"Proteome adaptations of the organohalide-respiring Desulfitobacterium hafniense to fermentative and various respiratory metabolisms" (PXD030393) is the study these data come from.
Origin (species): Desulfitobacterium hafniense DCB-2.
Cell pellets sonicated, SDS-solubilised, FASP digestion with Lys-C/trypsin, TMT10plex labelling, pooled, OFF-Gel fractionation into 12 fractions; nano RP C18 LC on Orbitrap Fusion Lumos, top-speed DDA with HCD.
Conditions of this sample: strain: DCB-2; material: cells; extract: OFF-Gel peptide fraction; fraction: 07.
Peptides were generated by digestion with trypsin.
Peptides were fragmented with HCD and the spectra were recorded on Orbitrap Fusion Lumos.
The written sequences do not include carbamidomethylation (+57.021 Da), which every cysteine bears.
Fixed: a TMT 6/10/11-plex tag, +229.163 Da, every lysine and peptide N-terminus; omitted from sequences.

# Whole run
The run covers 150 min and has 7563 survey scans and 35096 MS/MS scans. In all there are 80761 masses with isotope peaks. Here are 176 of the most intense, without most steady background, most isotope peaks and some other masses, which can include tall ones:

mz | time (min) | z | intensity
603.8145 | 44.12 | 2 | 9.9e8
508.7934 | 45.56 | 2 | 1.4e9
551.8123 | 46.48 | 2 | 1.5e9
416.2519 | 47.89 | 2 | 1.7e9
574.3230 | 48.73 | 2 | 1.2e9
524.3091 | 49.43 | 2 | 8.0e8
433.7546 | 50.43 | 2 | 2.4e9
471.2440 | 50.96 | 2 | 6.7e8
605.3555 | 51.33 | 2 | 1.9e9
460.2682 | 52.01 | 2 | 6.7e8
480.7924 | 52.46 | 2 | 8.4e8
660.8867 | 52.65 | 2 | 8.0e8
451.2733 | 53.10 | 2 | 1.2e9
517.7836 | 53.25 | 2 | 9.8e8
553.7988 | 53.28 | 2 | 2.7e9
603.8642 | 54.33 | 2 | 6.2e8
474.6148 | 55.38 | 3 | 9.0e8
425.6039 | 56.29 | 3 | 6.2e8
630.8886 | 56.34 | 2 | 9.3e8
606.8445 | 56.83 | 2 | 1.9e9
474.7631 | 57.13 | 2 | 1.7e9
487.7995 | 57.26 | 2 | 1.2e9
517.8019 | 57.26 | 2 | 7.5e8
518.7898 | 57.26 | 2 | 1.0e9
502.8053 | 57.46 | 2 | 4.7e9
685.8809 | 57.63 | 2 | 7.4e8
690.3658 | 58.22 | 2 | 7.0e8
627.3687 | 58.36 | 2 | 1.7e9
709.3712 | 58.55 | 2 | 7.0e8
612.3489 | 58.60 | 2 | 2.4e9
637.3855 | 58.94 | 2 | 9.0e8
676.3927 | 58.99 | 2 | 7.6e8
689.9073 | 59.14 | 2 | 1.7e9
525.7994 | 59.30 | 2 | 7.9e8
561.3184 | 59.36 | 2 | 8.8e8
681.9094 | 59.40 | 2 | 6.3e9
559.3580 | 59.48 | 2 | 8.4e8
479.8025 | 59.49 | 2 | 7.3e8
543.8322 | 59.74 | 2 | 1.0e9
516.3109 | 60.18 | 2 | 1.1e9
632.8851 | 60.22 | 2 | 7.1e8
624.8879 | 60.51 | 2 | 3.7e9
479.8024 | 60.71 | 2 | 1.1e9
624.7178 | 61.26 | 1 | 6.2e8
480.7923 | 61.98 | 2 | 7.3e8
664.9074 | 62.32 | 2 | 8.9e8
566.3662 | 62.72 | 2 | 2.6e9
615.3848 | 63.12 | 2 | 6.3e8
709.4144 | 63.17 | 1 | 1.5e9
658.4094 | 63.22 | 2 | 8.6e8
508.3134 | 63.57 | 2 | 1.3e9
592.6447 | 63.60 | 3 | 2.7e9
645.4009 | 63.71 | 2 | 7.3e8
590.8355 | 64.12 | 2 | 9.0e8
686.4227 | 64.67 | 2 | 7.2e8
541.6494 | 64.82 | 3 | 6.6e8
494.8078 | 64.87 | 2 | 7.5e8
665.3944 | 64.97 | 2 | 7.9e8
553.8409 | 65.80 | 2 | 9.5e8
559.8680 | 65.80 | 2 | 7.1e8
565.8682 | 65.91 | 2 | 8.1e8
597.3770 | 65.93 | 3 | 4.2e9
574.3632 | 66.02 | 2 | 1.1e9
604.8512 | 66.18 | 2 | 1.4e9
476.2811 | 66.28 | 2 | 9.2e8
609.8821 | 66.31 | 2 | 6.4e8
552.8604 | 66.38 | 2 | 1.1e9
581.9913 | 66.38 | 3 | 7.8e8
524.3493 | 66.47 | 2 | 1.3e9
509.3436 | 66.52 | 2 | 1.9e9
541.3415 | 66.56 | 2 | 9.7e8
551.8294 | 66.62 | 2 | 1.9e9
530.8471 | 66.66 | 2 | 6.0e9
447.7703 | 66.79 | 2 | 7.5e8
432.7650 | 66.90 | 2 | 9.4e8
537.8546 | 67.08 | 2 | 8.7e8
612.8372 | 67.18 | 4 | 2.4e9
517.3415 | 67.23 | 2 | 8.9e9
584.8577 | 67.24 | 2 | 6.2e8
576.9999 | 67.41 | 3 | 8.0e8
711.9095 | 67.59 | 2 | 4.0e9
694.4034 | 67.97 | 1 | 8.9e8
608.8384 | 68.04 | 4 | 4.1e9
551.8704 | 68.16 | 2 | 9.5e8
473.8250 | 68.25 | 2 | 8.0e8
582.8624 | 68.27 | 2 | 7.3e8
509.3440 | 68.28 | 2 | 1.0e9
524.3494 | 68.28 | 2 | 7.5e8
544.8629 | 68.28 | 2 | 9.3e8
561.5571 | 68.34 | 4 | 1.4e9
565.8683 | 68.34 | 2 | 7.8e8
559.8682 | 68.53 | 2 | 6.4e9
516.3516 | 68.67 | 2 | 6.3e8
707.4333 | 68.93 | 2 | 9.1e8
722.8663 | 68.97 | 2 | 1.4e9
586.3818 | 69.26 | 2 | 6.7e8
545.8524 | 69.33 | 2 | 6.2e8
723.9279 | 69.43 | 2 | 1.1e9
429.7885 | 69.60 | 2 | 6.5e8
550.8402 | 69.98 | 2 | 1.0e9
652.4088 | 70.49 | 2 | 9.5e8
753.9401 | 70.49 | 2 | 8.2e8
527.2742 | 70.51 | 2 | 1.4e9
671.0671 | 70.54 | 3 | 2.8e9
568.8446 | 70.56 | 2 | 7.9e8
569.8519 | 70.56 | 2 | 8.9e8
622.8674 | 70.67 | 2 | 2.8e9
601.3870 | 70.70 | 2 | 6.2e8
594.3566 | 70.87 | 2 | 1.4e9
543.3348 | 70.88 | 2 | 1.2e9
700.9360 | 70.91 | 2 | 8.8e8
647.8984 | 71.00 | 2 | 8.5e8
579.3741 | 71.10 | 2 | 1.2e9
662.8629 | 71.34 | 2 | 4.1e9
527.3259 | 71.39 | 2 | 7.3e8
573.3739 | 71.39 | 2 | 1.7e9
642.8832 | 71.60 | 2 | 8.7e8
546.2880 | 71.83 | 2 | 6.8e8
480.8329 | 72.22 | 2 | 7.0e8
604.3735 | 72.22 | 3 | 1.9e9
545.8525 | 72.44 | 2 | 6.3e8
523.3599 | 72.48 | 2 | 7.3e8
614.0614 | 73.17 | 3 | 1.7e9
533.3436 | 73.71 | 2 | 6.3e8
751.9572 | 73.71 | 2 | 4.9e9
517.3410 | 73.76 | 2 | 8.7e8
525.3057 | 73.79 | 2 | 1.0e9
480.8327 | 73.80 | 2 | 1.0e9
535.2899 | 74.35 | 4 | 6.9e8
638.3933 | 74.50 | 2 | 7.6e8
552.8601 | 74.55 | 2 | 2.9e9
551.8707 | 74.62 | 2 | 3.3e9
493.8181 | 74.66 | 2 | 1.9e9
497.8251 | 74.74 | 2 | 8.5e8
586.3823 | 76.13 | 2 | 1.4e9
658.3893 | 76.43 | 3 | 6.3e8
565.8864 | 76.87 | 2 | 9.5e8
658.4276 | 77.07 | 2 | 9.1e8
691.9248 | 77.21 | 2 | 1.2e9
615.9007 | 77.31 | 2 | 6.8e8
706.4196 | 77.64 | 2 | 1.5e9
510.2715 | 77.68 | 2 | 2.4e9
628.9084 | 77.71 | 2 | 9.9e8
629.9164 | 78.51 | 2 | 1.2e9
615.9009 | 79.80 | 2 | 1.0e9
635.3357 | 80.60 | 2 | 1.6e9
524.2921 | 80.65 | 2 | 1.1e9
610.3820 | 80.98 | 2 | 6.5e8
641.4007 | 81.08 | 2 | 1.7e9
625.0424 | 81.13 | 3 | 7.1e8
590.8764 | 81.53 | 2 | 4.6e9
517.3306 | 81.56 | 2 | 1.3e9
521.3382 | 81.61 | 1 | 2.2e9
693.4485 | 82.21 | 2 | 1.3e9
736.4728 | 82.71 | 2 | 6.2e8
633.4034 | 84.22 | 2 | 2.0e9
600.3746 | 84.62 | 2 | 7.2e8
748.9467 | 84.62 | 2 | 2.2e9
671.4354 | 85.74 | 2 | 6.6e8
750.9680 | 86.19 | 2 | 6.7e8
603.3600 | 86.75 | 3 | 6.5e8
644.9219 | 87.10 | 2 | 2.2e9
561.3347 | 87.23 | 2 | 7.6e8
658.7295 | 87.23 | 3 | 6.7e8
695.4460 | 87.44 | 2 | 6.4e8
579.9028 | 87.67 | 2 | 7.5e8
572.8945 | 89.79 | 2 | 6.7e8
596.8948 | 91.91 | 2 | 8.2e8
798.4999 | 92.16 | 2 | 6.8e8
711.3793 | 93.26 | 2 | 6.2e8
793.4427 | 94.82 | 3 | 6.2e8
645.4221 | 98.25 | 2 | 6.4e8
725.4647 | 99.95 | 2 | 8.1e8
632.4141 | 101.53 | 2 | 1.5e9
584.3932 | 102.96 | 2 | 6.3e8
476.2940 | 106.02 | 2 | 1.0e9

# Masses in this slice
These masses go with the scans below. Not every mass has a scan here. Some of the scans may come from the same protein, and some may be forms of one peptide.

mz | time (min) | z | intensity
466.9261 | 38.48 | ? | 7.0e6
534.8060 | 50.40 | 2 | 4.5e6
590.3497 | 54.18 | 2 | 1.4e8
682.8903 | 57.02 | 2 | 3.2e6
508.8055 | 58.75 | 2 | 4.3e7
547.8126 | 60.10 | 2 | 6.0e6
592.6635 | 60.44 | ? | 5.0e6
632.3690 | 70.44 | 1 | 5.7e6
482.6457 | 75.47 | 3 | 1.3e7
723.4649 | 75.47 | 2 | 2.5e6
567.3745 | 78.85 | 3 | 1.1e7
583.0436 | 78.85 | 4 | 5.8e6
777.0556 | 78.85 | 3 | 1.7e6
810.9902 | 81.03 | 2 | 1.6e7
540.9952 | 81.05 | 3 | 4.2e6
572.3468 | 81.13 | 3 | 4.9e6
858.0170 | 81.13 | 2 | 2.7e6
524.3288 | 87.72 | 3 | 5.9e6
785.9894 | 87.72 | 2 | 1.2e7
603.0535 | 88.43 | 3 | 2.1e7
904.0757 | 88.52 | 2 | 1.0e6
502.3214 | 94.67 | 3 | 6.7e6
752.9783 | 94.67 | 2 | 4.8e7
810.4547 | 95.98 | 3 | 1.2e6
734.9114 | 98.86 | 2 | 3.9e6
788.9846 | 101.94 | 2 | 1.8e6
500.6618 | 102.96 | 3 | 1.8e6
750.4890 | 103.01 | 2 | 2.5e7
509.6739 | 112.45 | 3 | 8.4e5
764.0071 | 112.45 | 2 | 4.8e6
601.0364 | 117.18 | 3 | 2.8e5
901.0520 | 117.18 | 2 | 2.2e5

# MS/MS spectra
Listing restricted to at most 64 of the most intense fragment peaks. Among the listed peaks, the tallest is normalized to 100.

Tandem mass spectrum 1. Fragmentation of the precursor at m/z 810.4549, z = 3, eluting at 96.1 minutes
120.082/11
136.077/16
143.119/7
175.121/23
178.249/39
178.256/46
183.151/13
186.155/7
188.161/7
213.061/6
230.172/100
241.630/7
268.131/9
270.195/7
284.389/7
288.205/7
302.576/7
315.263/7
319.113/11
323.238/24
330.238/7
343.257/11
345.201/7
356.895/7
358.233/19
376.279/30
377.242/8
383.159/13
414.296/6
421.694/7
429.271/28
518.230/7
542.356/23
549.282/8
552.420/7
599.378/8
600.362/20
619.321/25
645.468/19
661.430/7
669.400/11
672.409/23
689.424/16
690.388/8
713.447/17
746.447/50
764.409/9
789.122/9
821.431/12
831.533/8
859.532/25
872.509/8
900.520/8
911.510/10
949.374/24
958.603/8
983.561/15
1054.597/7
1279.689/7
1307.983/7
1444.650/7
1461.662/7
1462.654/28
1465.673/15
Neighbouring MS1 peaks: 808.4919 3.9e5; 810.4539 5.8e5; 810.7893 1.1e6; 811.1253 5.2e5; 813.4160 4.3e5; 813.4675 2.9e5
Assigned peaks: y1 +K = 376.279; y3 +LR = 645.468; y3(2+) = 323.238; b1 +Q = 358.233; b2 +A = 429.271; b3 +L = 542.356; b4 +F = 689.424; b5 +G = 746.447; b6 +I = 859.532; b7 +V = 958.603; y5-NH3 = 872.509; a1 = 330.238; a4 = 661.430; a6 = 831.533; precursor-CH4SO(3+) = 789.122; F immonium = 120.082; Y immonium = 136.077; whole tag = 230.172
Proposed sequence: QALFGIVQGSM[+15.9949]YEDLRK
Posterior probability: 99%
Runners-up: -
Source protein: Queuine tRNA-ribosyltransferase (tgt, B8FQV2)

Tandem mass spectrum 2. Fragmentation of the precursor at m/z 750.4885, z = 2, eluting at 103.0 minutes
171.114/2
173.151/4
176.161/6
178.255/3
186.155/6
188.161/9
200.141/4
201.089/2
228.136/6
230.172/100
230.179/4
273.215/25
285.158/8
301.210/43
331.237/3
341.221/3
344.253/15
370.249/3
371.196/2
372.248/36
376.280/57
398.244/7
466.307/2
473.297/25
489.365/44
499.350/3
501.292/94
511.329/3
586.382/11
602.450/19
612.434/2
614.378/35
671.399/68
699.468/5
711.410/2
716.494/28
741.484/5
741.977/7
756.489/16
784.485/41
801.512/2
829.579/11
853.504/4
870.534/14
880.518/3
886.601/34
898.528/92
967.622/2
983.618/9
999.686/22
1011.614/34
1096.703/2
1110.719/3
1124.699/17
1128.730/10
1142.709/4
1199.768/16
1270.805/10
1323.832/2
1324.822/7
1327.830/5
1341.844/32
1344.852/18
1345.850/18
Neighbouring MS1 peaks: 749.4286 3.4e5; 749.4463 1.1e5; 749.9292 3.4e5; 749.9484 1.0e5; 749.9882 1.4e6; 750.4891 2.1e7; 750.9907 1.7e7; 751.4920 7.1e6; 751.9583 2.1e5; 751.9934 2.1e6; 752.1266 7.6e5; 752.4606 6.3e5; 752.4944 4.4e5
Assigned peaks: y1 +K = 376.280; y2 +L = 489.365; y3 +I = 602.450; y4 +N = 716.494; y5 +L = 829.579; y6 +G = 886.601; y7 +L = 999.686; y8 +E = 1128.730; y9 +A = 1199.768; b1 +A = 301.210; b2 +A = 372.248; b3 +E = 501.292; b4 +L = 614.378; b5 +G = 671.399; b6 +L = 784.485; b7 +N = 898.528; b8 +I = 1011.614; b9 +L = 1124.699; y4-NH3 = 699.468; y8-H2O = 1110.719; b7-H2O = 880.518; a1 = 273.215; a2 = 344.253; a3 = 473.297; a4 = 586.382; a6 = 756.489; a7 = 870.534; a8 = 983.618; a9 = 1096.703; precursor-H2O(2+) = 741.484; precursor-NH3(2+) = 741.977; int(LG) = 171.114; int(LN-CO) = 200.141; int(AE) = 201.089; int(LN) = 228.136; int(GLN) = 285.158; int(LNI) = 341.221; int(AELG) = 371.196; int(LGLN) = 398.244; whole tag = 230.172
Proposed sequence: AAELGLNILK
Posterior probability: 99%
Runners-up: -
Source protein: Ferredoxin (Dhaf_3310, B8G2H8)

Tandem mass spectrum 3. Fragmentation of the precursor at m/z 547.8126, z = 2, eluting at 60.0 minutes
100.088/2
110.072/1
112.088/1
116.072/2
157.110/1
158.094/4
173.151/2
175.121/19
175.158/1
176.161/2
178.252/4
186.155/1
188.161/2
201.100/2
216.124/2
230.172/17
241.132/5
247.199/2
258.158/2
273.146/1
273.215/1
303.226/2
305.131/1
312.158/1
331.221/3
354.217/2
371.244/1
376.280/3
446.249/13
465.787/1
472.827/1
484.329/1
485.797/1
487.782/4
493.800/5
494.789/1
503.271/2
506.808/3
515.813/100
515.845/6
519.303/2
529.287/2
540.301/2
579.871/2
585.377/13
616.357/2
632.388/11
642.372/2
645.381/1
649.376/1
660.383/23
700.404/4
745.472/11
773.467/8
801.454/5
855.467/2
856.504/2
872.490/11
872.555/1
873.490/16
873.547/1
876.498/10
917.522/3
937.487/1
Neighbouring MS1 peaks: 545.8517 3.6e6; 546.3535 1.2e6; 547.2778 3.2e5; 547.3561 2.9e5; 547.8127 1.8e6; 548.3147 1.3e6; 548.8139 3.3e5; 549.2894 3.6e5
Assigned peaks: y1 +R = 175.121; y5 = 649.376; b1 +T = 331.221; b2 +D = 446.249; b4 +TI = 660.383; b5 +I = 773.467; y1-H2O = 157.110; y1-NH3 = 158.094; y2-CH4SO = 258.158; y2-NH3 = 305.131; y3-CH4SO = 371.244; y4-CH4SO = 484.329; y5-CH4SO = 585.377; y6-CH4SO = 700.404; b3-H2O = 529.287; b4-H2O = 642.372; b6-CH4SO = 856.504; a1 = 303.226; a3 = 519.303; a4 = 632.388; a5 = 745.472; precursor-CH4SO(2+) = 515.813; R-NH3 immonium = 112.088; whole tag = 230.172
Proposed sequence: TDTIIM[+15.9949]R
Posterior probability: 70%
Runners-up: -
Source protein: Binding-protein-dependent transport systems inner membrane component (Dhaf_0455, B8G1Z9), if the peptide is right

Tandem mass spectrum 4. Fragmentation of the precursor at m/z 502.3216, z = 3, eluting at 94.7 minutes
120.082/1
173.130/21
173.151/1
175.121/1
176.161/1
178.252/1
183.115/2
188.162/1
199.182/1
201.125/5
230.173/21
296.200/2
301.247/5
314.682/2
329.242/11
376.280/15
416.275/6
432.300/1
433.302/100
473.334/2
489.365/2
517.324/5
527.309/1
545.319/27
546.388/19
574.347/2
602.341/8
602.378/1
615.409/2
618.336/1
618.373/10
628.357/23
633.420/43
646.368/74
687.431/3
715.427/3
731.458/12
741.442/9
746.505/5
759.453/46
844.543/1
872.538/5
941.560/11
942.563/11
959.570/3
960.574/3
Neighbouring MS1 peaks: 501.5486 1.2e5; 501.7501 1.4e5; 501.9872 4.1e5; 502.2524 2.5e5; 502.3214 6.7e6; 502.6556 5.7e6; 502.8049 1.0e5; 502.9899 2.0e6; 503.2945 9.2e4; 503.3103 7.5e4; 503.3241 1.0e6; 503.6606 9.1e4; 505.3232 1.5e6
Assigned peaks: y1 +K = 376.280; y2 +G = 433.302; y3 +I = 546.388; y4 +S = 633.420; y5 +I = 746.505; b1 +V = 329.242; b2 +S = 416.275; b3 +E = 545.319; b4 +T = 646.368; b5 +L = 759.453; b6 +I = 872.538; b7 +S = 959.570; y4-H2O = 615.409; b3-H2O = 527.309; b4-H2O = 628.357; b5-H2O = 741.442; b7-H2O = 941.560; a1 = 301.247; a3 = 517.324; a4 = 618.373; a5 = 731.458; a6 = 844.543; int(IS-CO) = 173.130; int(IS-H2O) = 183.115; int(IS) = 201.125; whole tag = 230.173; b7-H2O 13C = 942.563; b7 13C = 960.574
Proposed sequence: VSETLISIGK
Posterior probability: 99%
Runners-up: -
Source protein: 33 kDa chaperonin (hslO, B8FS68)

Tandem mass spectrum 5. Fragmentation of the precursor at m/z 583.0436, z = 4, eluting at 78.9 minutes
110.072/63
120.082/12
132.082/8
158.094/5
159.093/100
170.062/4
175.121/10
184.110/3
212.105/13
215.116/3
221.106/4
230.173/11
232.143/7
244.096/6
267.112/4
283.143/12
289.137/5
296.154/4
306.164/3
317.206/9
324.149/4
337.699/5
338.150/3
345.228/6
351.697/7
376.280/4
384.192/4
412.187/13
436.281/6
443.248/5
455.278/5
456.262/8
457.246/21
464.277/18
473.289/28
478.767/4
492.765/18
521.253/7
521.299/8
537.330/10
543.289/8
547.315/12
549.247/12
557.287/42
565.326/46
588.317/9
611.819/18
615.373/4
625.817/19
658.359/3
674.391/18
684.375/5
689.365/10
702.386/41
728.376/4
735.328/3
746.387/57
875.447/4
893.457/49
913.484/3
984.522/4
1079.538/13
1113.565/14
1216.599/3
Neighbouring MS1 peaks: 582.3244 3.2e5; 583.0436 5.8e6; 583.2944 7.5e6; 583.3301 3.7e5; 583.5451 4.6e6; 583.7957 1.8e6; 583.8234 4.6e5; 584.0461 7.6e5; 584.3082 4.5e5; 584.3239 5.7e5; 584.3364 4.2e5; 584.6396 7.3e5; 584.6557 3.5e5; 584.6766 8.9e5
Assigned peaks: y1 +R = 175.121; y2 +G = 232.143; y3 +L = 345.228; y4 +Q = 473.289; y5 +D = 588.317; y6 +T = 689.365; y7 +G = 746.387; y8 +F = 893.457; y9 +W = 1079.538; y10 +H = 1216.599; b1 +S = 317.206; b2 +F = 464.277; b3 +T = 565.326; b4 +H = 702.386; b4(2+) = 351.697; b6 +PN = 913.484; b6(2+) = 457.246; b7 +A = 984.522; b7(2+) = 492.765; b8 +E = 1113.565; b8(2+) = 557.287; b9(2+) +H = 625.817; y1-NH3 = 158.094; y2-NH3 = 215.116; y4-H2O = 455.278; y4-NH3 = 456.262; y7-H2O = 728.376; y8-H2O = 875.447; b3-H2O = 547.315; b4-H2O = 684.375; a2 = 436.281; a3 = 537.330; a4 = 674.391; int(PN-CO) = 184.110; int(PN) = 212.105; int(DQ) = 244.096; int(EH) = 267.112; int(PNA) = 283.143; int(HW-CO) = 296.154; int(HW) = 324.149; int(AEH) = 338.150; int(PNAE) = 412.187; int(PNAEH) = 549.247; int(PNAEHW) = 735.328; H immonium = 110.072; F immonium = 120.082; W immonium = 159.093; whole tag = 230.173
Proposed sequence: SFTHPNAEHWFGTDQLGR
Posterior probability: 99%
Runners-up: -
Source protein: Binding-protein-dependent transport systems inner membrane component (Dhaf_0455, B8G1Z9)

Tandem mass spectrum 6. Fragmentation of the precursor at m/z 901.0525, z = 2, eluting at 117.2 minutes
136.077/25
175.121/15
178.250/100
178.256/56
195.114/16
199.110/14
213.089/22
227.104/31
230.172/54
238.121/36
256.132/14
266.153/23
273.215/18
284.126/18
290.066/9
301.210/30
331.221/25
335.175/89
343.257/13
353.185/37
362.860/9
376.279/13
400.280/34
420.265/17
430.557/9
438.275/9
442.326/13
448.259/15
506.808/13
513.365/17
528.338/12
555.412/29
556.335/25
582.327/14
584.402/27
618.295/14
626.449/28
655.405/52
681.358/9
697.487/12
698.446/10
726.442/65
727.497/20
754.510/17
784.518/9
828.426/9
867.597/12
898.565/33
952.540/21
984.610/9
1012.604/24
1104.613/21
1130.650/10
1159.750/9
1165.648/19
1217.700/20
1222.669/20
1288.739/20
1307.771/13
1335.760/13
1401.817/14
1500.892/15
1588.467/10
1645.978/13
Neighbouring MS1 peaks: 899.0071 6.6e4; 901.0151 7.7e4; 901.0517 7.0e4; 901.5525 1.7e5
Assigned peaks: y1 +R = 175.121; y10 = 1104.613; y11 +I = 1217.700; y12 +A = 1288.739; y13 +I = 1401.817; y14 +V = 1500.892; b1 +A = 301.210; b2 +V = 400.280; b3 +I = 513.365; b4 +A = 584.402; b5 +I = 697.487; b6 +G = 754.510; b7 +L = 867.597; y5-NH3 = 618.295; a1 = 273.215; Y immonium = 136.077; whole tag = 230.172
Proposed sequence: AVIAIGLVSIPEYAR
Posterior probability: 99%
Runners-up: -
Source protein: Binding-protein-dependent transport systems inner membrane component (Dhaf_0455, B8G1Z9)

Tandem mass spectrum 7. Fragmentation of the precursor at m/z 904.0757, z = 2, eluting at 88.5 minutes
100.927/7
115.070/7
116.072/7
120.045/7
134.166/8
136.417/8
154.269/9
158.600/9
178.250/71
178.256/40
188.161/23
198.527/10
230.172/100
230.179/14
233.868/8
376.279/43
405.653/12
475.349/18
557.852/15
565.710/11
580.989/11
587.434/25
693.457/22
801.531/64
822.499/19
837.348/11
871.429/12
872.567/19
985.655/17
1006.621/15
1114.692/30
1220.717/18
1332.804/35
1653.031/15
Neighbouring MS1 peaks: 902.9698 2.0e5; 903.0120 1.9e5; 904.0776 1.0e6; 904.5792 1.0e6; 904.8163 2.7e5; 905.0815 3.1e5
Assigned peaks: y1 +K = 376.279; y2 +V = 475.349; y4 +FA = 693.457; y5 +E = 822.499; y7 +AI = 1006.621; y9 +VD = 1220.717; b1 +K = 587.434; b3 +VD = 801.531; b4 +A = 872.567; b5 +I = 985.655; b6 +E = 1114.692; b6(2+) = 557.852; b8 +FA = 1332.804; whole tag = 230.172
Proposed sequence: KVDAIEFAVK
Posterior probability: 99%
Runners-up: -
Source protein: Putative pyruvate, phosphate dikinase regulatory protein (Dhaf_4252, B8FUI8) (or a close relative)

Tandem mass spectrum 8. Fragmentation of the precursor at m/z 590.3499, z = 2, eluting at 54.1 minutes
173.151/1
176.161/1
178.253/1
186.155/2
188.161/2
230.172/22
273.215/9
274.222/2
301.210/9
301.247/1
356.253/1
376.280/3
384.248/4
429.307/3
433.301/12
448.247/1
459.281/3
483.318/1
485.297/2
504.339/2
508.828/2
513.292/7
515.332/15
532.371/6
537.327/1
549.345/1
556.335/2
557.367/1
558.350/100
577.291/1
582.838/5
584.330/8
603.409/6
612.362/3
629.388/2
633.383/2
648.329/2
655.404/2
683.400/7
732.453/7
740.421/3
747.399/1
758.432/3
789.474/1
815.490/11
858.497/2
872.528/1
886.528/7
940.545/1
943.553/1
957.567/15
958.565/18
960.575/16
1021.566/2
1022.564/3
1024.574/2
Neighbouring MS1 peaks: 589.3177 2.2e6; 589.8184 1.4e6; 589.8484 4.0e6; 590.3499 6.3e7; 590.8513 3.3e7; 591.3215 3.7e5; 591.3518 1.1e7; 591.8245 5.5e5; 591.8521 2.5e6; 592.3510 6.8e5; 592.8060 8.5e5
Assigned peaks: y1 +K = 376.280; y2 +G = 433.301; y3 +A = 504.339; y4 +E = 633.383; y5 +V = 732.453; b1 +A = 301.210; b2 +M[+15.9949] = 448.247; b5 +VEA = 747.399; y6-CH4SO = 815.490; b2-CH4SO = 384.248; b3-CH4SO = 483.318; b4-CH4SO = 612.362; b5-CH4SO = 683.400; b6-CH4SO = 740.421; a1 = 273.215; precursor-CH4SO(2+) = 558.350; whole tag = 230.172
Proposed sequence: AM[+15.9949]VEAGK
Posterior probability: 90%
Runners-up: -
Source protein: Cobalamin B12-binding domain protein (Dhaf_4611, B8FXL1)

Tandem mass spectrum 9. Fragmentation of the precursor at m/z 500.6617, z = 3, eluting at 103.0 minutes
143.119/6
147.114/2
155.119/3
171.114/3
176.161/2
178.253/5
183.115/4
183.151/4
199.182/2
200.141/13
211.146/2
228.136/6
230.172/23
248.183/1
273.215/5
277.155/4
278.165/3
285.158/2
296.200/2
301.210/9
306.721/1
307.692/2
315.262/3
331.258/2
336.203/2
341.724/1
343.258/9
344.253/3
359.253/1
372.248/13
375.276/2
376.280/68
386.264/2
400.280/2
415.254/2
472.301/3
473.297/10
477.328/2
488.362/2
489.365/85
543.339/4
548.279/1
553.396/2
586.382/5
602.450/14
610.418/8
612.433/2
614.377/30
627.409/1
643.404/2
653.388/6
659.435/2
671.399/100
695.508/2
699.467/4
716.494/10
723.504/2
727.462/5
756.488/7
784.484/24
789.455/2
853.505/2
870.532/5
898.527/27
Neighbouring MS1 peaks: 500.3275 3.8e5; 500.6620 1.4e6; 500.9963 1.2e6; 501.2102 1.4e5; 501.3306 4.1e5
Same neutral mass as scan 2, in a different charge state and at about the same time. The peaks in common include that scan's b4, b5, b6, b7, y1, y2, y3 and y4.
Assigned peaks: y1 +K = 376.280; y2 +L = 489.365; y3 +I = 602.450; y4 +N = 716.494; b1 +A = 301.210; b2 +A = 372.248; b4 +EL = 614.377; b5 +G = 671.399; b6 +L = 784.484; b7 +N = 898.527; y1-NH3 = 359.253; y4-NH3 = 699.467; b5-H2O = 653.388; a1 = 273.215; a2 = 344.253; a3 = 473.297; a4 = 586.382; a5 = 643.404; a6 = 756.488; a7 = 870.532; int(LG-CO) = 143.119; int(LG) = 171.114; int(LN-CO) = 200.141; int(LN) = 228.136; int(GLN) = 285.158; whole tag = 230.172
Proposed sequence: AAELGLNILK
Posterior probability: 99%
Runners-up: -
Source protein: Ferredoxin (Dhaf_3310, B8G2H8)

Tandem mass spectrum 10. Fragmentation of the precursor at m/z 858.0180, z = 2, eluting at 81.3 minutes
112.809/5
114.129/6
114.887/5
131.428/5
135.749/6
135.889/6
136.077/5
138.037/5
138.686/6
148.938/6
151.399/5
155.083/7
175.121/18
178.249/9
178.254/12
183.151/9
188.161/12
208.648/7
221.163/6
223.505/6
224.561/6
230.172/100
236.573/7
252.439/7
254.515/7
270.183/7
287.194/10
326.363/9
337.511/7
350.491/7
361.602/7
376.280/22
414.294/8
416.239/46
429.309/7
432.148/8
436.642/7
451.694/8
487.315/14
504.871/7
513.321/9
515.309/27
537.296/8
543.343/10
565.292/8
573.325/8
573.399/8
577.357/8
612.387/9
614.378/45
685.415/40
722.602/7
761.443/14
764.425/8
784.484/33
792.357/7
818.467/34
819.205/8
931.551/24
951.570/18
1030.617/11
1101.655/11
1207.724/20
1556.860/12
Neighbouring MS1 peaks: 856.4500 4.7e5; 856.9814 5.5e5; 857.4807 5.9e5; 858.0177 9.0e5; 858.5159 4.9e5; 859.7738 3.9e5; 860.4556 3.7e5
Assigned peaks: y1 +K = 376.280; y4 +GSG = 577.357; y6 +PS = 761.443; y7 +G = 818.467; y8 +I = 931.551; y9 +V = 1030.617; y10 +A = 1101.655; b1 +G = 287.194; b2 +E = 416.239; b3 +V = 515.309; b4 +V = 614.378; b5 +A = 685.415; b6 +V = 784.484; a3 = 487.315; int(GP) = 155.083; int(VVA) = 270.183; whole tag = 230.172
Proposed sequence: GEVVAVIGPSGSGK
Posterior probability: 99%
Runners-up: -
Source protein: ABC transporter related (Dhaf_4548, B8FWQ1)

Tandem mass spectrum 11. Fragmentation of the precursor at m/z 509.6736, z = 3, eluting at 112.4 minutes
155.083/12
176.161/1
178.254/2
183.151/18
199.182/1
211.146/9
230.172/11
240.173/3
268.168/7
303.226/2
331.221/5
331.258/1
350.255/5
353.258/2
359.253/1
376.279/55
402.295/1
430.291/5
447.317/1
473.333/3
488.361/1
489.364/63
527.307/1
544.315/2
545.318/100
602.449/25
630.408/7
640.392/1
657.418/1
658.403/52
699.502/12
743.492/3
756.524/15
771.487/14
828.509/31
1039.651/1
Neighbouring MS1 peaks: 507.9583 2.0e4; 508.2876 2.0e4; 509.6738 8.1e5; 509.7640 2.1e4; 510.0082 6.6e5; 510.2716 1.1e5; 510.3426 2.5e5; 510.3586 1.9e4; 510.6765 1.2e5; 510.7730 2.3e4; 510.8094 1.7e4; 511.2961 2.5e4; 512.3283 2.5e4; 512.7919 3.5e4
Assigned peaks: y1 +K = 376.279; y2 +I = 489.364; y3 +L = 602.449; y4 +P = 699.502; y4(2+) = 350.255; y5 +G = 756.524; b1 +T = 331.221; b2 +V = 430.291; b3 +D = 545.318; b4 +I = 658.403; b5 +L = 771.487; b6 +G = 828.509; y1-NH3 = 359.253; b3-H2O = 527.307; b4-H2O = 640.392; a1 = 303.226; a2 = 402.295; a4 = 630.408; a5 = 743.492; int(GP) = 155.083; int(PL-CO) = 183.151; int(PL) = 211.146; int(LGP) = 268.168; whole tag = 230.172
Proposed sequence: TVDILGPLIK
Posterior probability: 99%
Runners-up: -
Source protein: Putative pyruvate, phosphate dikinase regulatory protein (Dhaf_4252, B8FUI8) (or a close relative)

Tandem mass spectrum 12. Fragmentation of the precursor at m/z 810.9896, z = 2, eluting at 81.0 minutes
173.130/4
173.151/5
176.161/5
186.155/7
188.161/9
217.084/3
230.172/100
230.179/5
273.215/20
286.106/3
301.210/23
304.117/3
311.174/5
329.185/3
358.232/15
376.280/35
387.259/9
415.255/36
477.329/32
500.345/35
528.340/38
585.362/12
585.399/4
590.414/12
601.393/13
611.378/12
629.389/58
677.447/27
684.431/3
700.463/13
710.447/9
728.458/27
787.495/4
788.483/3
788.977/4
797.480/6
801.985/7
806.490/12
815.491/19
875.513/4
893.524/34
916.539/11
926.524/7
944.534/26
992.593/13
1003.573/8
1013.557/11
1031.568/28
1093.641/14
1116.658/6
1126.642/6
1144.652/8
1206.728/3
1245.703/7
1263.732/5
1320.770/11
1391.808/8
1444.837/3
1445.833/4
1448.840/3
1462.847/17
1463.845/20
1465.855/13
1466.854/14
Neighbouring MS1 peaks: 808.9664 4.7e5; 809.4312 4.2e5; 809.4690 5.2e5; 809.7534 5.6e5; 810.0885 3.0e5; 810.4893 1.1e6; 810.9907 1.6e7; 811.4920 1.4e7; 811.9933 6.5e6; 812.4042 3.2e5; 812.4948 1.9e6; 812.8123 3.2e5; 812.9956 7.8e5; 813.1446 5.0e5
Assigned peaks: y1 +K = 376.280; y2 +T = 477.329; y3 +L = 590.414; y4 +S = 677.447; y5 +E = 806.490; y6 +S = 893.524; y7 +V = 992.593; y8 +T = 1093.641; y9 +L = 1206.728; y11 +GG = 1320.770; b1 +A = 301.210; b2 +G = 358.232; b3 +G = 415.255; b4 +L = 528.340; b5 +T = 629.389; b6 +V = 728.458; b7 +S = 815.491; b8 +E = 944.534; b9 +S = 1031.568; b10 +L = 1144.652; b11 +T = 1245.703; y5-H2O = 788.483; y6-H2O = 875.513; b5-H2O = 611.378; b6-H2O = 710.447; b7-H2O = 797.480; b8-H2O = 926.524; b9-H2O = 1013.557; b10-H2O = 1126.642; a1 = 273.215; a3 = 387.259; a4 = 500.345; a5 = 601.393; a6 = 700.463; a7 = 787.495; a8 = 916.539; a9 = 1003.573; a10 = 1116.658; precursor-H2O(2+) = 801.985; int(SE) = 217.084; int(SES-H2O) = 286.106; int(SES) = 304.117; int(GGLT) = 329.185; whole tag = 230.172
Proposed sequence: AGGLTVSESLTK
Posterior probability: 99%
Runners-up: -
Source protein: Monogalactosyldiacylglycerol synthase (Dhaf_4379, B8FVI2)

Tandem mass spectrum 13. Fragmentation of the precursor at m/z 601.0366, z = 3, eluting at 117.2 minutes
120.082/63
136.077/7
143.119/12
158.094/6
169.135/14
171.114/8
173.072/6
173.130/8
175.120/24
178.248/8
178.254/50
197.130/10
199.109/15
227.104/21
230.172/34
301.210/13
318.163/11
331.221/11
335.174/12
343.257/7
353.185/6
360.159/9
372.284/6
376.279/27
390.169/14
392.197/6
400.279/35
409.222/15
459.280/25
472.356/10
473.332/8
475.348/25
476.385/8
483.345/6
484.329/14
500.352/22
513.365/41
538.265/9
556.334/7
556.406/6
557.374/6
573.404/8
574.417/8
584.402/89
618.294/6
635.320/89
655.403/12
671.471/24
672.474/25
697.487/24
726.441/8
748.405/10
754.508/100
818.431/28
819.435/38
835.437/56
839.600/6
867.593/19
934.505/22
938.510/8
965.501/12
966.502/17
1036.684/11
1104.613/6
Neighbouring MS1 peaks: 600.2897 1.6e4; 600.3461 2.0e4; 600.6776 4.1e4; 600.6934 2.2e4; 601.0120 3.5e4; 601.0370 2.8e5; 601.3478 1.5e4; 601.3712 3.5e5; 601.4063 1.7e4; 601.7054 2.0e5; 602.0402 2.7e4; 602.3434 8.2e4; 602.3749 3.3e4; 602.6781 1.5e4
The same neutral mass as scan 6, at another charge and at about the same time. Shared peaks include that scan's b2, b3, b4, b5, b6, b7, y1 and y10.
Assigned peaks: y1 +R = 175.120; y3 +YA = 409.222; y4 +E = 538.265; y5 +P = 635.320; y5(2+) = 318.163; y6 +I = 748.405; y7 +S = 835.437; y8 +V = 934.505; y10 +GL = 1104.613; b1 +A = 301.210; b2 +V = 400.279; b3 +I = 513.365; b4 +A = 584.402; b5 +I = 697.487; b6 +G = 754.508; b7 +L = 867.593; y1-NH3 = 158.094; y3-NH3 = 392.197; y5-NH3 = 618.294; a2 = 372.284; a4 = 556.406; a7 = 839.600; int(IG-CO) = 143.119; int(IG) = 171.114; int(PE-CO) = 199.109; int(PE) = 227.104; int(PEY) = 390.169; Y immonium = 136.077; whole tag = 230.172
Proposed sequence: AVIAIGLVSIPEYAR
Posterior probability: 99%
Runners-up: -
Source protein: Binding-protein-dependent transport systems inner membrane component (Dhaf_0455, B8G1Z9)

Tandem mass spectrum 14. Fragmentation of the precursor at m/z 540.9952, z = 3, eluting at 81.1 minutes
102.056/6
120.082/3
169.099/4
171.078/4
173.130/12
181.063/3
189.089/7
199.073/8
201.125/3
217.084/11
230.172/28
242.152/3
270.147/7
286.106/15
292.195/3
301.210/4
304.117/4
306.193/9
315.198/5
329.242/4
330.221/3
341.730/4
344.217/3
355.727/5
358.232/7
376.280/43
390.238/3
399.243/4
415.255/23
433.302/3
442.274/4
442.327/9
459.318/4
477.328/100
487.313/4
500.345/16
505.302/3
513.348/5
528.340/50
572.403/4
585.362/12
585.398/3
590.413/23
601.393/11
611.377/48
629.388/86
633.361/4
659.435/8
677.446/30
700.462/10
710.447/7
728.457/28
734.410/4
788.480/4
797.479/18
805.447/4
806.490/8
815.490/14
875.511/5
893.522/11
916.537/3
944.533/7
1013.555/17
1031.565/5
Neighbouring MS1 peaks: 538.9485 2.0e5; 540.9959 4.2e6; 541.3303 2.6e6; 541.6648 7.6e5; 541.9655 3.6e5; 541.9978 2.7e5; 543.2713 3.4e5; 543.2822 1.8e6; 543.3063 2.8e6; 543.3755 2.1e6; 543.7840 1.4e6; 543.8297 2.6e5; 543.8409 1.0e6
The same neutral mass as scan 12, in a different charge state and at about the same time. The peaks in common include that scan's b8, b9, y1, y2, y3, y4, y5 and y6.
Assigned peaks: y1 +K = 376.280; y2 +T = 477.328; y3 +L = 590.413; y4 +S = 677.446; y5 +E = 806.490; y6 +S = 893.522; b1 +A = 301.210; b2 +G = 358.232; b3 +G = 415.255; b4 +L = 528.340; b5 +T = 629.388; b6 +V = 728.457; b7 +S = 815.490; b8 +E = 944.533; b9 +S = 1031.565; y2-H2O = 459.318; y3-H2O = 572.403; y4-H2O = 659.435; y4-H2O(2+) = 330.221; y5-H2O = 788.480; y6-H2O = 875.511; b5-H2O = 611.377; b6-H2O = 710.447; b7-H2O = 797.479; b9-H2O = 1013.555; a4 = 500.345; a5 = 601.393; a6 = 700.462; a8 = 916.537; int(TV-CO) = 173.130; int(SE-CO) = 189.089; int(SE-H2O) = 199.073; int(TV) = 201.125; int(SE) = 217.084; int(SES-H2O) = 286.106; int(SES) = 304.117; E immonium = 102.056; whole tag = 230.172
Proposed sequence: AGGLTVSESLTK
Posterior probability: 99%
Runners-up: -
Source protein: Monogalactosyldiacylglycerol synthase (Dhaf_4379, B8FVI2)

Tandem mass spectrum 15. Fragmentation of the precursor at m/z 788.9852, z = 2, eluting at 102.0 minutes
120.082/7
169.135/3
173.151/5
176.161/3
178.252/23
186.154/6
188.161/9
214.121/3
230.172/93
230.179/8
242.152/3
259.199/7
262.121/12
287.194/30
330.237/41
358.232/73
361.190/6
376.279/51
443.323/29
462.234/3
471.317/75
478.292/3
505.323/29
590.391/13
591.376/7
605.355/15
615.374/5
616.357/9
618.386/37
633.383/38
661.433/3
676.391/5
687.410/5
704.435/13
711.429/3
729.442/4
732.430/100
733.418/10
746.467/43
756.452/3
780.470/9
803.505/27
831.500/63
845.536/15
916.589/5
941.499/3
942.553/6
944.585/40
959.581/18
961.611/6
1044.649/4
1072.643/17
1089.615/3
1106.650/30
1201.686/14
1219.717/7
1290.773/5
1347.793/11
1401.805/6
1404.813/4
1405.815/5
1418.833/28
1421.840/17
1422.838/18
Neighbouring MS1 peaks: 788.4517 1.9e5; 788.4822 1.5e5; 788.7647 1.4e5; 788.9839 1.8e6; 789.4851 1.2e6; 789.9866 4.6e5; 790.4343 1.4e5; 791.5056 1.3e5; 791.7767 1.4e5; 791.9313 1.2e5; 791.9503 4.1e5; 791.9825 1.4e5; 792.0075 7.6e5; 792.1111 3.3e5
Assigned peaks: y1 +K = 376.279; y2 +E = 505.323; y3 +Q = 633.383; y4 +L = 746.467; y5 +V = 845.536; y6 +N = 959.581; y7 +F = 1106.650; y9 +AI = 1290.773; b1 +G = 287.194; b2 +A = 358.232; b3 +I = 471.317; b4 +F = 618.386; b5 +N = 732.430; b6 +V = 831.500; b7 +L = 944.585; b8 +Q = 1072.643; b9 +E = 1201.686; y3-H2O = 615.374; y3-NH3 = 616.357; y4-NH3 = 729.442; y6-NH3 = 942.553; y7-NH3 = 1089.615; a1 = 259.199; a2 = 330.237; a3 = 443.323; a4 = 590.391; a5 = 704.435; a6 = 803.505; a7 = 916.589; a8 = 1044.649; precursor-NH3(2+) = 780.470; int(NV) = 214.121; int(LQ) = 242.152; int(FN) = 262.121; int(FNV) = 361.190; F immonium = 120.082; whole tag = 230.172
Proposed sequence: GAIFNVLQEK
Posterior probability: 99%
Runners-up: -
Source protein: Methyltransferase (Dhaf_3830, B8FRT6)

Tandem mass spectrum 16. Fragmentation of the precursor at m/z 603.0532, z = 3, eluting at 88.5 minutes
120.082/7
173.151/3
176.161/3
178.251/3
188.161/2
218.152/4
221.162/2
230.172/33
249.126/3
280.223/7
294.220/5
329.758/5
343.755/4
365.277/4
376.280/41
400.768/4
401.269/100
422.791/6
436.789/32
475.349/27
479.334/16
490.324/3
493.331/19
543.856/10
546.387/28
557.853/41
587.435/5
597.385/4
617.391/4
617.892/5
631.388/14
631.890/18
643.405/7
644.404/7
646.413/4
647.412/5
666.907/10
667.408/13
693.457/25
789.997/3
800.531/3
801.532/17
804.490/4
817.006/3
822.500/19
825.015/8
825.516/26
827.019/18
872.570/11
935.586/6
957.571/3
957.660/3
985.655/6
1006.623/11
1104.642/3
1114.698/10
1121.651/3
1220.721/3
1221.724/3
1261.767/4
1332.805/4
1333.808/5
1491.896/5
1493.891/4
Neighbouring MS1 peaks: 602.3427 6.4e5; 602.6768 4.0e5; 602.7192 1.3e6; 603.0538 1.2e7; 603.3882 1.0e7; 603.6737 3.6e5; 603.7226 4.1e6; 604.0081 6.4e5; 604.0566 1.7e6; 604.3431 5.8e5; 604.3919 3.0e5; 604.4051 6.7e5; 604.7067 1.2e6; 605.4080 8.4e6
Same neutral mass as scan 7, in a different charge state and at about the same time. Shared peaks include that scan's b6(2+), b8, y1, y2, y4, y5, y7 and y9.
Assigned peaks: y1 +K = 376.280; y2 +V = 475.349; y3 +A = 546.387; y4 +F = 693.457; y5 +E = 822.500; y6 +I = 935.586; y7 +A = 1006.623; y8 +D = 1121.651; y9 +V = 1220.721; b1 +K = 587.435; b1(2+) = 294.220; b2(2+) +V = 343.755; b3 +D = 801.532; b3(2+) = 401.269; b4 +A = 872.570; b4(2+) = 436.789; b5 +I = 985.655; b5(2+) = 493.331; b6 +E = 1114.698; b6(2+) = 557.853; b7 +F = 1261.767; b7(2+) = 631.388; b8 +A = 1332.805; b8(2+) = 666.907; y5-H2O = 804.490; a5 = 957.660; F immonium = 120.082; whole tag = 230.172; b7(2+) 13C = 631.890; b8(2+) 13C = 667.408; y9 13C = 1221.724; b8 13C = 1333.808
Proposed sequence: KVDAIEFAVK
Posterior probability: 99%
Runners-up: -
Source protein: Putative pyruvate, phosphate dikinase regulatory protein (Dhaf_4252, B8FUI8) (or a close relative)

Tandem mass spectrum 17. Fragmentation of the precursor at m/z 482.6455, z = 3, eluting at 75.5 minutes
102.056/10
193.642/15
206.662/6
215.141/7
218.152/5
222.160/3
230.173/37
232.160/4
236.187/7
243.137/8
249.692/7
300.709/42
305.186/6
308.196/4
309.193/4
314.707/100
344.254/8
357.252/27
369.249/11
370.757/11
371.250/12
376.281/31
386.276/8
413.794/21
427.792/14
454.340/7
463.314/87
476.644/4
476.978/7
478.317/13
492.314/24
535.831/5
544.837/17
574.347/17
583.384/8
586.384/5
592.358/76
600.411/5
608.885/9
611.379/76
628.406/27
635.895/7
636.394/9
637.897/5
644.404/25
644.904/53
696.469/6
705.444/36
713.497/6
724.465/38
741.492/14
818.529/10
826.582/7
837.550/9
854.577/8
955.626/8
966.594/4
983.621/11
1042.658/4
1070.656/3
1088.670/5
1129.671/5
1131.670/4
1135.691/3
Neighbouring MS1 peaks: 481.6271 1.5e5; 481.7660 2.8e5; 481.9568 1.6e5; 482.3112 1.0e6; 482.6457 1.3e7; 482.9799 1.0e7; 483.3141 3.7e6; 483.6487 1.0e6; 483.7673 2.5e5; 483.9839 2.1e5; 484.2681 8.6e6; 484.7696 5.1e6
Assigned peaks: y1 +K = 376.281; y2 +S = 463.314; y2(2+) = 232.160; y3 +E = 592.358; y4 +L = 705.444; y5 +I = 818.529; b1 +R = 386.276; b1(2+) = 193.642; b3 +IE = 628.406; b3(2+) = 314.707; b4 +I = 741.492; b4(2+) = 371.250; b5 +L = 854.577; b5(2+) = 427.792; b6 +E = 983.621; b6(2+) = 492.314; b7 +S = 1070.656; b7(2+) = 535.831; y3-H2O = 574.347; y7-H2O = 1042.658; b3-NH3 = 611.379; b4-NH3 = 724.465; b5-NH3 = 837.550; b6-NH3 = 966.594; a3 = 600.411; a4 = 713.497; a5 = 826.582; a6 = 955.626; precursor-H2O(3+) = 476.644; int(IE-CO) = 215.141; int(IE) = 243.137; E immonium = 102.056; whole tag = 230.173; precursor-H2O(3+) 13C = 476.978
Proposed sequence: RIEILESK
Posterior probability: 99%
Runners-up: -
Source protein: Uncharacterized protein (DSY2767, Q24TT6)

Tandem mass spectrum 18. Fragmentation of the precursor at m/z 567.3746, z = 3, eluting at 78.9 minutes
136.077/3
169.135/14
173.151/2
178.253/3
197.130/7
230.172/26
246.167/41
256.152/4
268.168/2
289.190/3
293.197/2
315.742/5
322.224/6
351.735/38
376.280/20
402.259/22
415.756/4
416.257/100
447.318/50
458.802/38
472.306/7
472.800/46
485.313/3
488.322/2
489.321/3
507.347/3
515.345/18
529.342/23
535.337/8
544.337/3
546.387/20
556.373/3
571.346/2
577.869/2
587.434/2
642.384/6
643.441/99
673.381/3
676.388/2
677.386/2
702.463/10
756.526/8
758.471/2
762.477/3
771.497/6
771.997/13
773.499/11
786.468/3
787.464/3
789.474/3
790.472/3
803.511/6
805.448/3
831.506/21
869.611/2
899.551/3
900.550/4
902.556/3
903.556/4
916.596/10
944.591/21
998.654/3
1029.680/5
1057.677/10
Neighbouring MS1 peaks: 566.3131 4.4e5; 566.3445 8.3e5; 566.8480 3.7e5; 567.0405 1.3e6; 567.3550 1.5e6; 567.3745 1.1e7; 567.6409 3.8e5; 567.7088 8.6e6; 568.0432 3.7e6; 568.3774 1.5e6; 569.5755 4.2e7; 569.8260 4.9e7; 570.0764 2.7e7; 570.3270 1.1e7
Assigned peaks: y1 +K = 376.280; y2 +A = 447.318; y3 +V = 546.387; y4 +P = 643.441; y4(2+) = 322.224; y5 +I = 756.526; y6 +I = 869.611; y7 +E = 998.654; b1 +K = 587.434; b2 +D = 702.463; b2(2+) = 351.735; b3 +E = 831.506; b3(2+) = 416.257; b4 +I = 944.591; b4(2+) = 472.800; b5 +I = 1057.677; b5(2+) = 529.342; b6(2+) +P = 577.869; a3 = 803.511; a4 = 916.596; a5 = 1029.680; int(PV-CO) = 169.135; int(PV) = 197.130; int(PVA) = 268.168; whole tag = 230.172
Proposed sequence: KDEIIPVAK
Posterior probability: 99%
Runners-up: -
Source protein: ABC transporter related (Dhaf_4548, B8FWQ1)

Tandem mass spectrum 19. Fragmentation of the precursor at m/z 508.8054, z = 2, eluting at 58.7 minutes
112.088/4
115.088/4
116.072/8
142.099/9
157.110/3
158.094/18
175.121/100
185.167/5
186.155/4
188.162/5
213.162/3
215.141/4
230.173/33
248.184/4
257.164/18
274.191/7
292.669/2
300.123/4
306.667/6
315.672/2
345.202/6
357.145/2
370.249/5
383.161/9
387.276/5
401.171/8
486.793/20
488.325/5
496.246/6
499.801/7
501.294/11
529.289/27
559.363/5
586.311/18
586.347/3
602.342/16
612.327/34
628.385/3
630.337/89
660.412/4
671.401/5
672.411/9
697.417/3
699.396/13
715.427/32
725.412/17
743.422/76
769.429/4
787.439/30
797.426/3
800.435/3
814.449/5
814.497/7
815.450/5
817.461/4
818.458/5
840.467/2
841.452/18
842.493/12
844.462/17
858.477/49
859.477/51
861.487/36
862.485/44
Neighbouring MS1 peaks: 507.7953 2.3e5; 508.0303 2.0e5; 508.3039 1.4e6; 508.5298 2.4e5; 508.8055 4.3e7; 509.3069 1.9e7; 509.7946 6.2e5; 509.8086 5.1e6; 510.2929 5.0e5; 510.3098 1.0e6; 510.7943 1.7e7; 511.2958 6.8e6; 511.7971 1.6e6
Assigned peaks: no ion series assigned
Proposed sequence: not identified

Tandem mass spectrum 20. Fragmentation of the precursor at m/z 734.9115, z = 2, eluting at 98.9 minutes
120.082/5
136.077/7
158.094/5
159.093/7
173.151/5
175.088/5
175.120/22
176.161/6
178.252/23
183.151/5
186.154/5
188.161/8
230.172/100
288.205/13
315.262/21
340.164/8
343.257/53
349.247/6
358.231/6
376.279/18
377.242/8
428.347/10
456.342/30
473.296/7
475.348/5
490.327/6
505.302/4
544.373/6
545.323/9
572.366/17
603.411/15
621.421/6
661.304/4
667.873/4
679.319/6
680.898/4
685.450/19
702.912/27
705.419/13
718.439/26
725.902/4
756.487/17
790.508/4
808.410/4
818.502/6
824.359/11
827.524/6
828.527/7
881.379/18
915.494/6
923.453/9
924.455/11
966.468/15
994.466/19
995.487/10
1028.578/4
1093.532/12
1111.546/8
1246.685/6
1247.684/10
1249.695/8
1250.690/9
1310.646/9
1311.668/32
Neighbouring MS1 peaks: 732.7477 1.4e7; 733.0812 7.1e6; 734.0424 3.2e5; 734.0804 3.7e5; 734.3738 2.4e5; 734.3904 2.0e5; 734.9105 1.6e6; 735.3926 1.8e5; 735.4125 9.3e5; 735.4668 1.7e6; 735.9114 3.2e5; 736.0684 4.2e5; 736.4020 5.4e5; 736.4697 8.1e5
Assigned peaks: y1 +R = 175.120; y2 +I = 288.205; b1 +F = 377.242; b2 +L = 490.327; b4 +TN = 705.419; b5 +L = 818.502; y1-NH3 = 158.094; y8-CH4SO = 915.494; y9-CH4SO = 1028.578; a1 = 349.247; a5 = 790.508; precursor-CH4SO(2+) = 702.912; precursor-H2O(2+) = 725.902; F immonium = 120.082; whole tag = 230.172
Proposed sequence: FLTNLM[+15.9949]SEIR
Posterior probability: 90%
Runners-up: -
Source protein: Queuine tRNA-ribosyltransferase (tgt, B8FQV2)

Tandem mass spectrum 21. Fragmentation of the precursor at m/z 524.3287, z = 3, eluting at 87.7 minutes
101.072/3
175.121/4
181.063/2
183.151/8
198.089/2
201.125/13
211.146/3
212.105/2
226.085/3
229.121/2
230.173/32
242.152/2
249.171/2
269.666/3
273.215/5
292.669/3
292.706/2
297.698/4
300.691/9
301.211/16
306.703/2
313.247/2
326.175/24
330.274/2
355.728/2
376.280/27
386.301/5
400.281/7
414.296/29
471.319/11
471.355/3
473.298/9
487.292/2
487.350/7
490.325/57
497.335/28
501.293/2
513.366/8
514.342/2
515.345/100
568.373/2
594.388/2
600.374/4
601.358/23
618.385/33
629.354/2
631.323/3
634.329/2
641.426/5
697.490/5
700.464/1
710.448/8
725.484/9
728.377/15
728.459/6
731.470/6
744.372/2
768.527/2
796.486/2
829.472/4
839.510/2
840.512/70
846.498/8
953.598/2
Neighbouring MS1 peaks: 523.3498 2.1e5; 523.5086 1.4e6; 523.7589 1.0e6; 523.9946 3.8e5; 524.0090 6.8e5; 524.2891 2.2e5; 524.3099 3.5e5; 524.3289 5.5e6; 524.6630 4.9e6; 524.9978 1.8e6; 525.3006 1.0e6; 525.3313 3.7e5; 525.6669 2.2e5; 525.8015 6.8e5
Assigned peaks: y1 +K = 376.280; y2 +N = 490.325; y3 +Q = 618.385; y4 +I = 731.470; y5 +D = 846.498; b1 +A = 301.211; b2 +L = 414.296; b3 +T = 515.345; b5 +PI = 725.484; b6 +D = 840.512; b7 +I = 953.598; y2-NH3 = 473.298; y3-H2O = 600.374; y3-NH3 = 601.358; y5-NH3 = 829.472; b3-H2O = 497.335; b4-H2O = 594.388; a1 = 273.215; a2 = 386.301; a3 = 487.350; a5 = 697.490; int(PI-CO) = 183.151; int(ID-CO) = 201.125; int(PI) = 211.146; int(ID) = 229.121; int(IQ) = 242.152; int(PID) = 326.175; Q immonium = 101.072; whole tag = 230.173
Proposed sequence: ALTPIDIQNK
Posterior probability: 99%
Runners-up: -
Source protein: DivIVA family protein (Dhaf_4043, B8FT37)

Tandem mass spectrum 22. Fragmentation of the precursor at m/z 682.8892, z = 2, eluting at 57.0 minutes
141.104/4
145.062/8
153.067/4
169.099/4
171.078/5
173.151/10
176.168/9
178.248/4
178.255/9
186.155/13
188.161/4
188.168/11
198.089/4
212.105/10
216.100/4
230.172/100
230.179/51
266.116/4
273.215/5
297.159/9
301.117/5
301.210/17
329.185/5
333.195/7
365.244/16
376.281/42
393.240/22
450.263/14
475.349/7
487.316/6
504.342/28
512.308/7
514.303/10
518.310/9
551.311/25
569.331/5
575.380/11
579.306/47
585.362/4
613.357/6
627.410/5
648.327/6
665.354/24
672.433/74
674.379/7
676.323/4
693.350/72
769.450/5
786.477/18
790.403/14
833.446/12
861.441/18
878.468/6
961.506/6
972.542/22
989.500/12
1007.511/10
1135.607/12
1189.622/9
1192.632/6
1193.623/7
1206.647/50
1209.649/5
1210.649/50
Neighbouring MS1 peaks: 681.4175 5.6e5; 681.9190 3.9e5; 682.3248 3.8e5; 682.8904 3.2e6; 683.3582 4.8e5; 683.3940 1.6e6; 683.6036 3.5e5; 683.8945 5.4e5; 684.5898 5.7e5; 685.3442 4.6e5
Assigned peaks: y1 +K = 376.281; y2 +Q = 504.342; y3 +A = 575.380; y4 +P = 672.433; y5 +N = 786.477; y7 +GE = 972.542; b1 +Y = 393.240; b2 +G = 450.263; b3 +E = 579.306; b4 +N = 693.350; b5 +P = 790.403; b6 +A = 861.441; b7 +Q = 989.500; y2-NH3 = 487.316; y5-NH3 = 769.450; b4-NH3 = 676.323; a1 = 365.244; a3 = 551.311; a4 = 665.354; a6 = 833.446; a7 = 961.506; precursor-NH3(2+) = 674.379; int(PA-CO) = 141.104; int(PA) = 169.099; int(NP) = 212.105; int(PAQ) = 297.159; int(GEN) = 301.117; whole tag = 230.172
Proposed sequence: YGENPAQK
Posterior probability: 99%
Runners-up: -
Source protein: Bifunctional purine biosynthesis protein PurH (purH, B8FP05)

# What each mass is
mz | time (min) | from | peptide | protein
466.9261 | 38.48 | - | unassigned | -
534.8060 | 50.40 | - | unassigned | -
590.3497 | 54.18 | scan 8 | AM[+15.9949]VEAGK | Cobalamin B12-binding domain protein (B8FXL1)
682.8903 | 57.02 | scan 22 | YGENPAQK | purH
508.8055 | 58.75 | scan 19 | unassigned | -
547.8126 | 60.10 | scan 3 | TDTIIM[+15.9949]R (uncertain) | Binding-protein-dependent transport systems inner membrane component (B8G1Z9), if the peptide is right
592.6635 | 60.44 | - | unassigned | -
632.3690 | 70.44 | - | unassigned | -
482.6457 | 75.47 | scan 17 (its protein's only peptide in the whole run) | RIEILESK | Uncharacterized protein (Q24TT6) (rests on one peptide)
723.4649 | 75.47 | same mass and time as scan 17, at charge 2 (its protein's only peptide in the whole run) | RIEILESK | Uncharacterized protein (Q24TT6) (rests on one peptide)
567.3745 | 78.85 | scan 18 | KDEIIPVAK | ABC transporter related (B8FWQ1)
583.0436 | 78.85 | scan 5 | SFTHPNAEHWFGTDQLGR | Binding-protein-dependent transport systems inner membrane component (B8G1Z9)
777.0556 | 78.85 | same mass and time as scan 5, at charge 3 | SFTHPNAEHWFGTDQLGR | Binding-protein-dependent transport systems inner membrane component (B8G1Z9)
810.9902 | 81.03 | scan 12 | AGGLTVSESLTK | Monogalactosyldiacylglycerol synthase (B8FVI2)
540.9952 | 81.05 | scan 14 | AGGLTVSESLTK | Monogalactosyldiacylglycerol synthase (B8FVI2)
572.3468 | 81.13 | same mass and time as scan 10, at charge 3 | GEVVAVIGPSGSGK | ABC transporter related (B8FWQ1)
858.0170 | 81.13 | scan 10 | GEVVAVIGPSGSGK | ABC transporter related (B8FWQ1)
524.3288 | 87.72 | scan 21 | ALTPIDIQNK | DivIVA family protein (B8FT37)
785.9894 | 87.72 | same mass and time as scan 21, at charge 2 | ALTPIDIQNK | DivIVA family protein (B8FT37)
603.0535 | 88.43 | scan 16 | KVDAIEFAVK | Dhaf_4252 (or a close relative)
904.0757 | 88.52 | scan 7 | KVDAIEFAVK | Dhaf_4252 (or a close relative)
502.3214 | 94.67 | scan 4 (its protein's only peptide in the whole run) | VSETLISIGK | hslO (rests on one peptide)
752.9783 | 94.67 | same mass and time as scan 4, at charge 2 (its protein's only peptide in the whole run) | VSETLISIGK | hslO (rests on one peptide)
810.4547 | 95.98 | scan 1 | QALFGIVQGSM[+15.9949]YEDLRK | tgt
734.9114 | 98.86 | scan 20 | FLTNLM[+15.9949]SEIR | tgt
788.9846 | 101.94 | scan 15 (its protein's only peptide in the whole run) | GAIFNVLQEK | Methyltransferase (B8FRT6) (rests on one peptide)
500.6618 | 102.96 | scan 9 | AAELGLNILK | Ferredoxin (B8G2H8)
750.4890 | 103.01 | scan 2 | AAELGLNILK | Ferredoxin (B8G2H8)
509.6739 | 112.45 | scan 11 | TVDILGPLIK | Dhaf_4252 (or a close relative)
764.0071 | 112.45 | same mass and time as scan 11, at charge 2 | TVDILGPLIK | Dhaf_4252 (or a close relative)
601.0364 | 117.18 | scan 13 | AVIAIGLVSIPEYAR | Binding-protein-dependent transport systems inner membrane component (B8G1Z9)
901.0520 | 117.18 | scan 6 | AVIAIGLVSIPEYAR | Binding-protein-dependent transport systems inner membrane component (B8G1Z9)

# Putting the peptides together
- Scans 1 and 20: 2 peptides of Queuine tRNA-ribosyltransferase (tgt, B8FQV2). These scans cover residues 183-199 and 340-349 of its 372 residues.
- Scans 5, 6 and 13: 2 peptides of Binding-protein-dependent transport systems inner membrane component (Dhaf_0455, B8G1Z9). These scans cover residues 79-96 and 172-186 of its 309 residues. Scan 3 may belong here too.
- Scans 7, 11 and 16: 2 peptides of Putative pyruvate, phosphate dikinase regulatory protein (Dhaf_4252, B8FUI8). These scans cover residues 87-96 and 123-132 of its 273 residues. Each could also come from a close relative.
- Scans 10 and 18: 2 peptides of ABC transporter related (Dhaf_4548, B8FWQ1). These scans cover residues 29-42 and 122-130 of its 254 residues.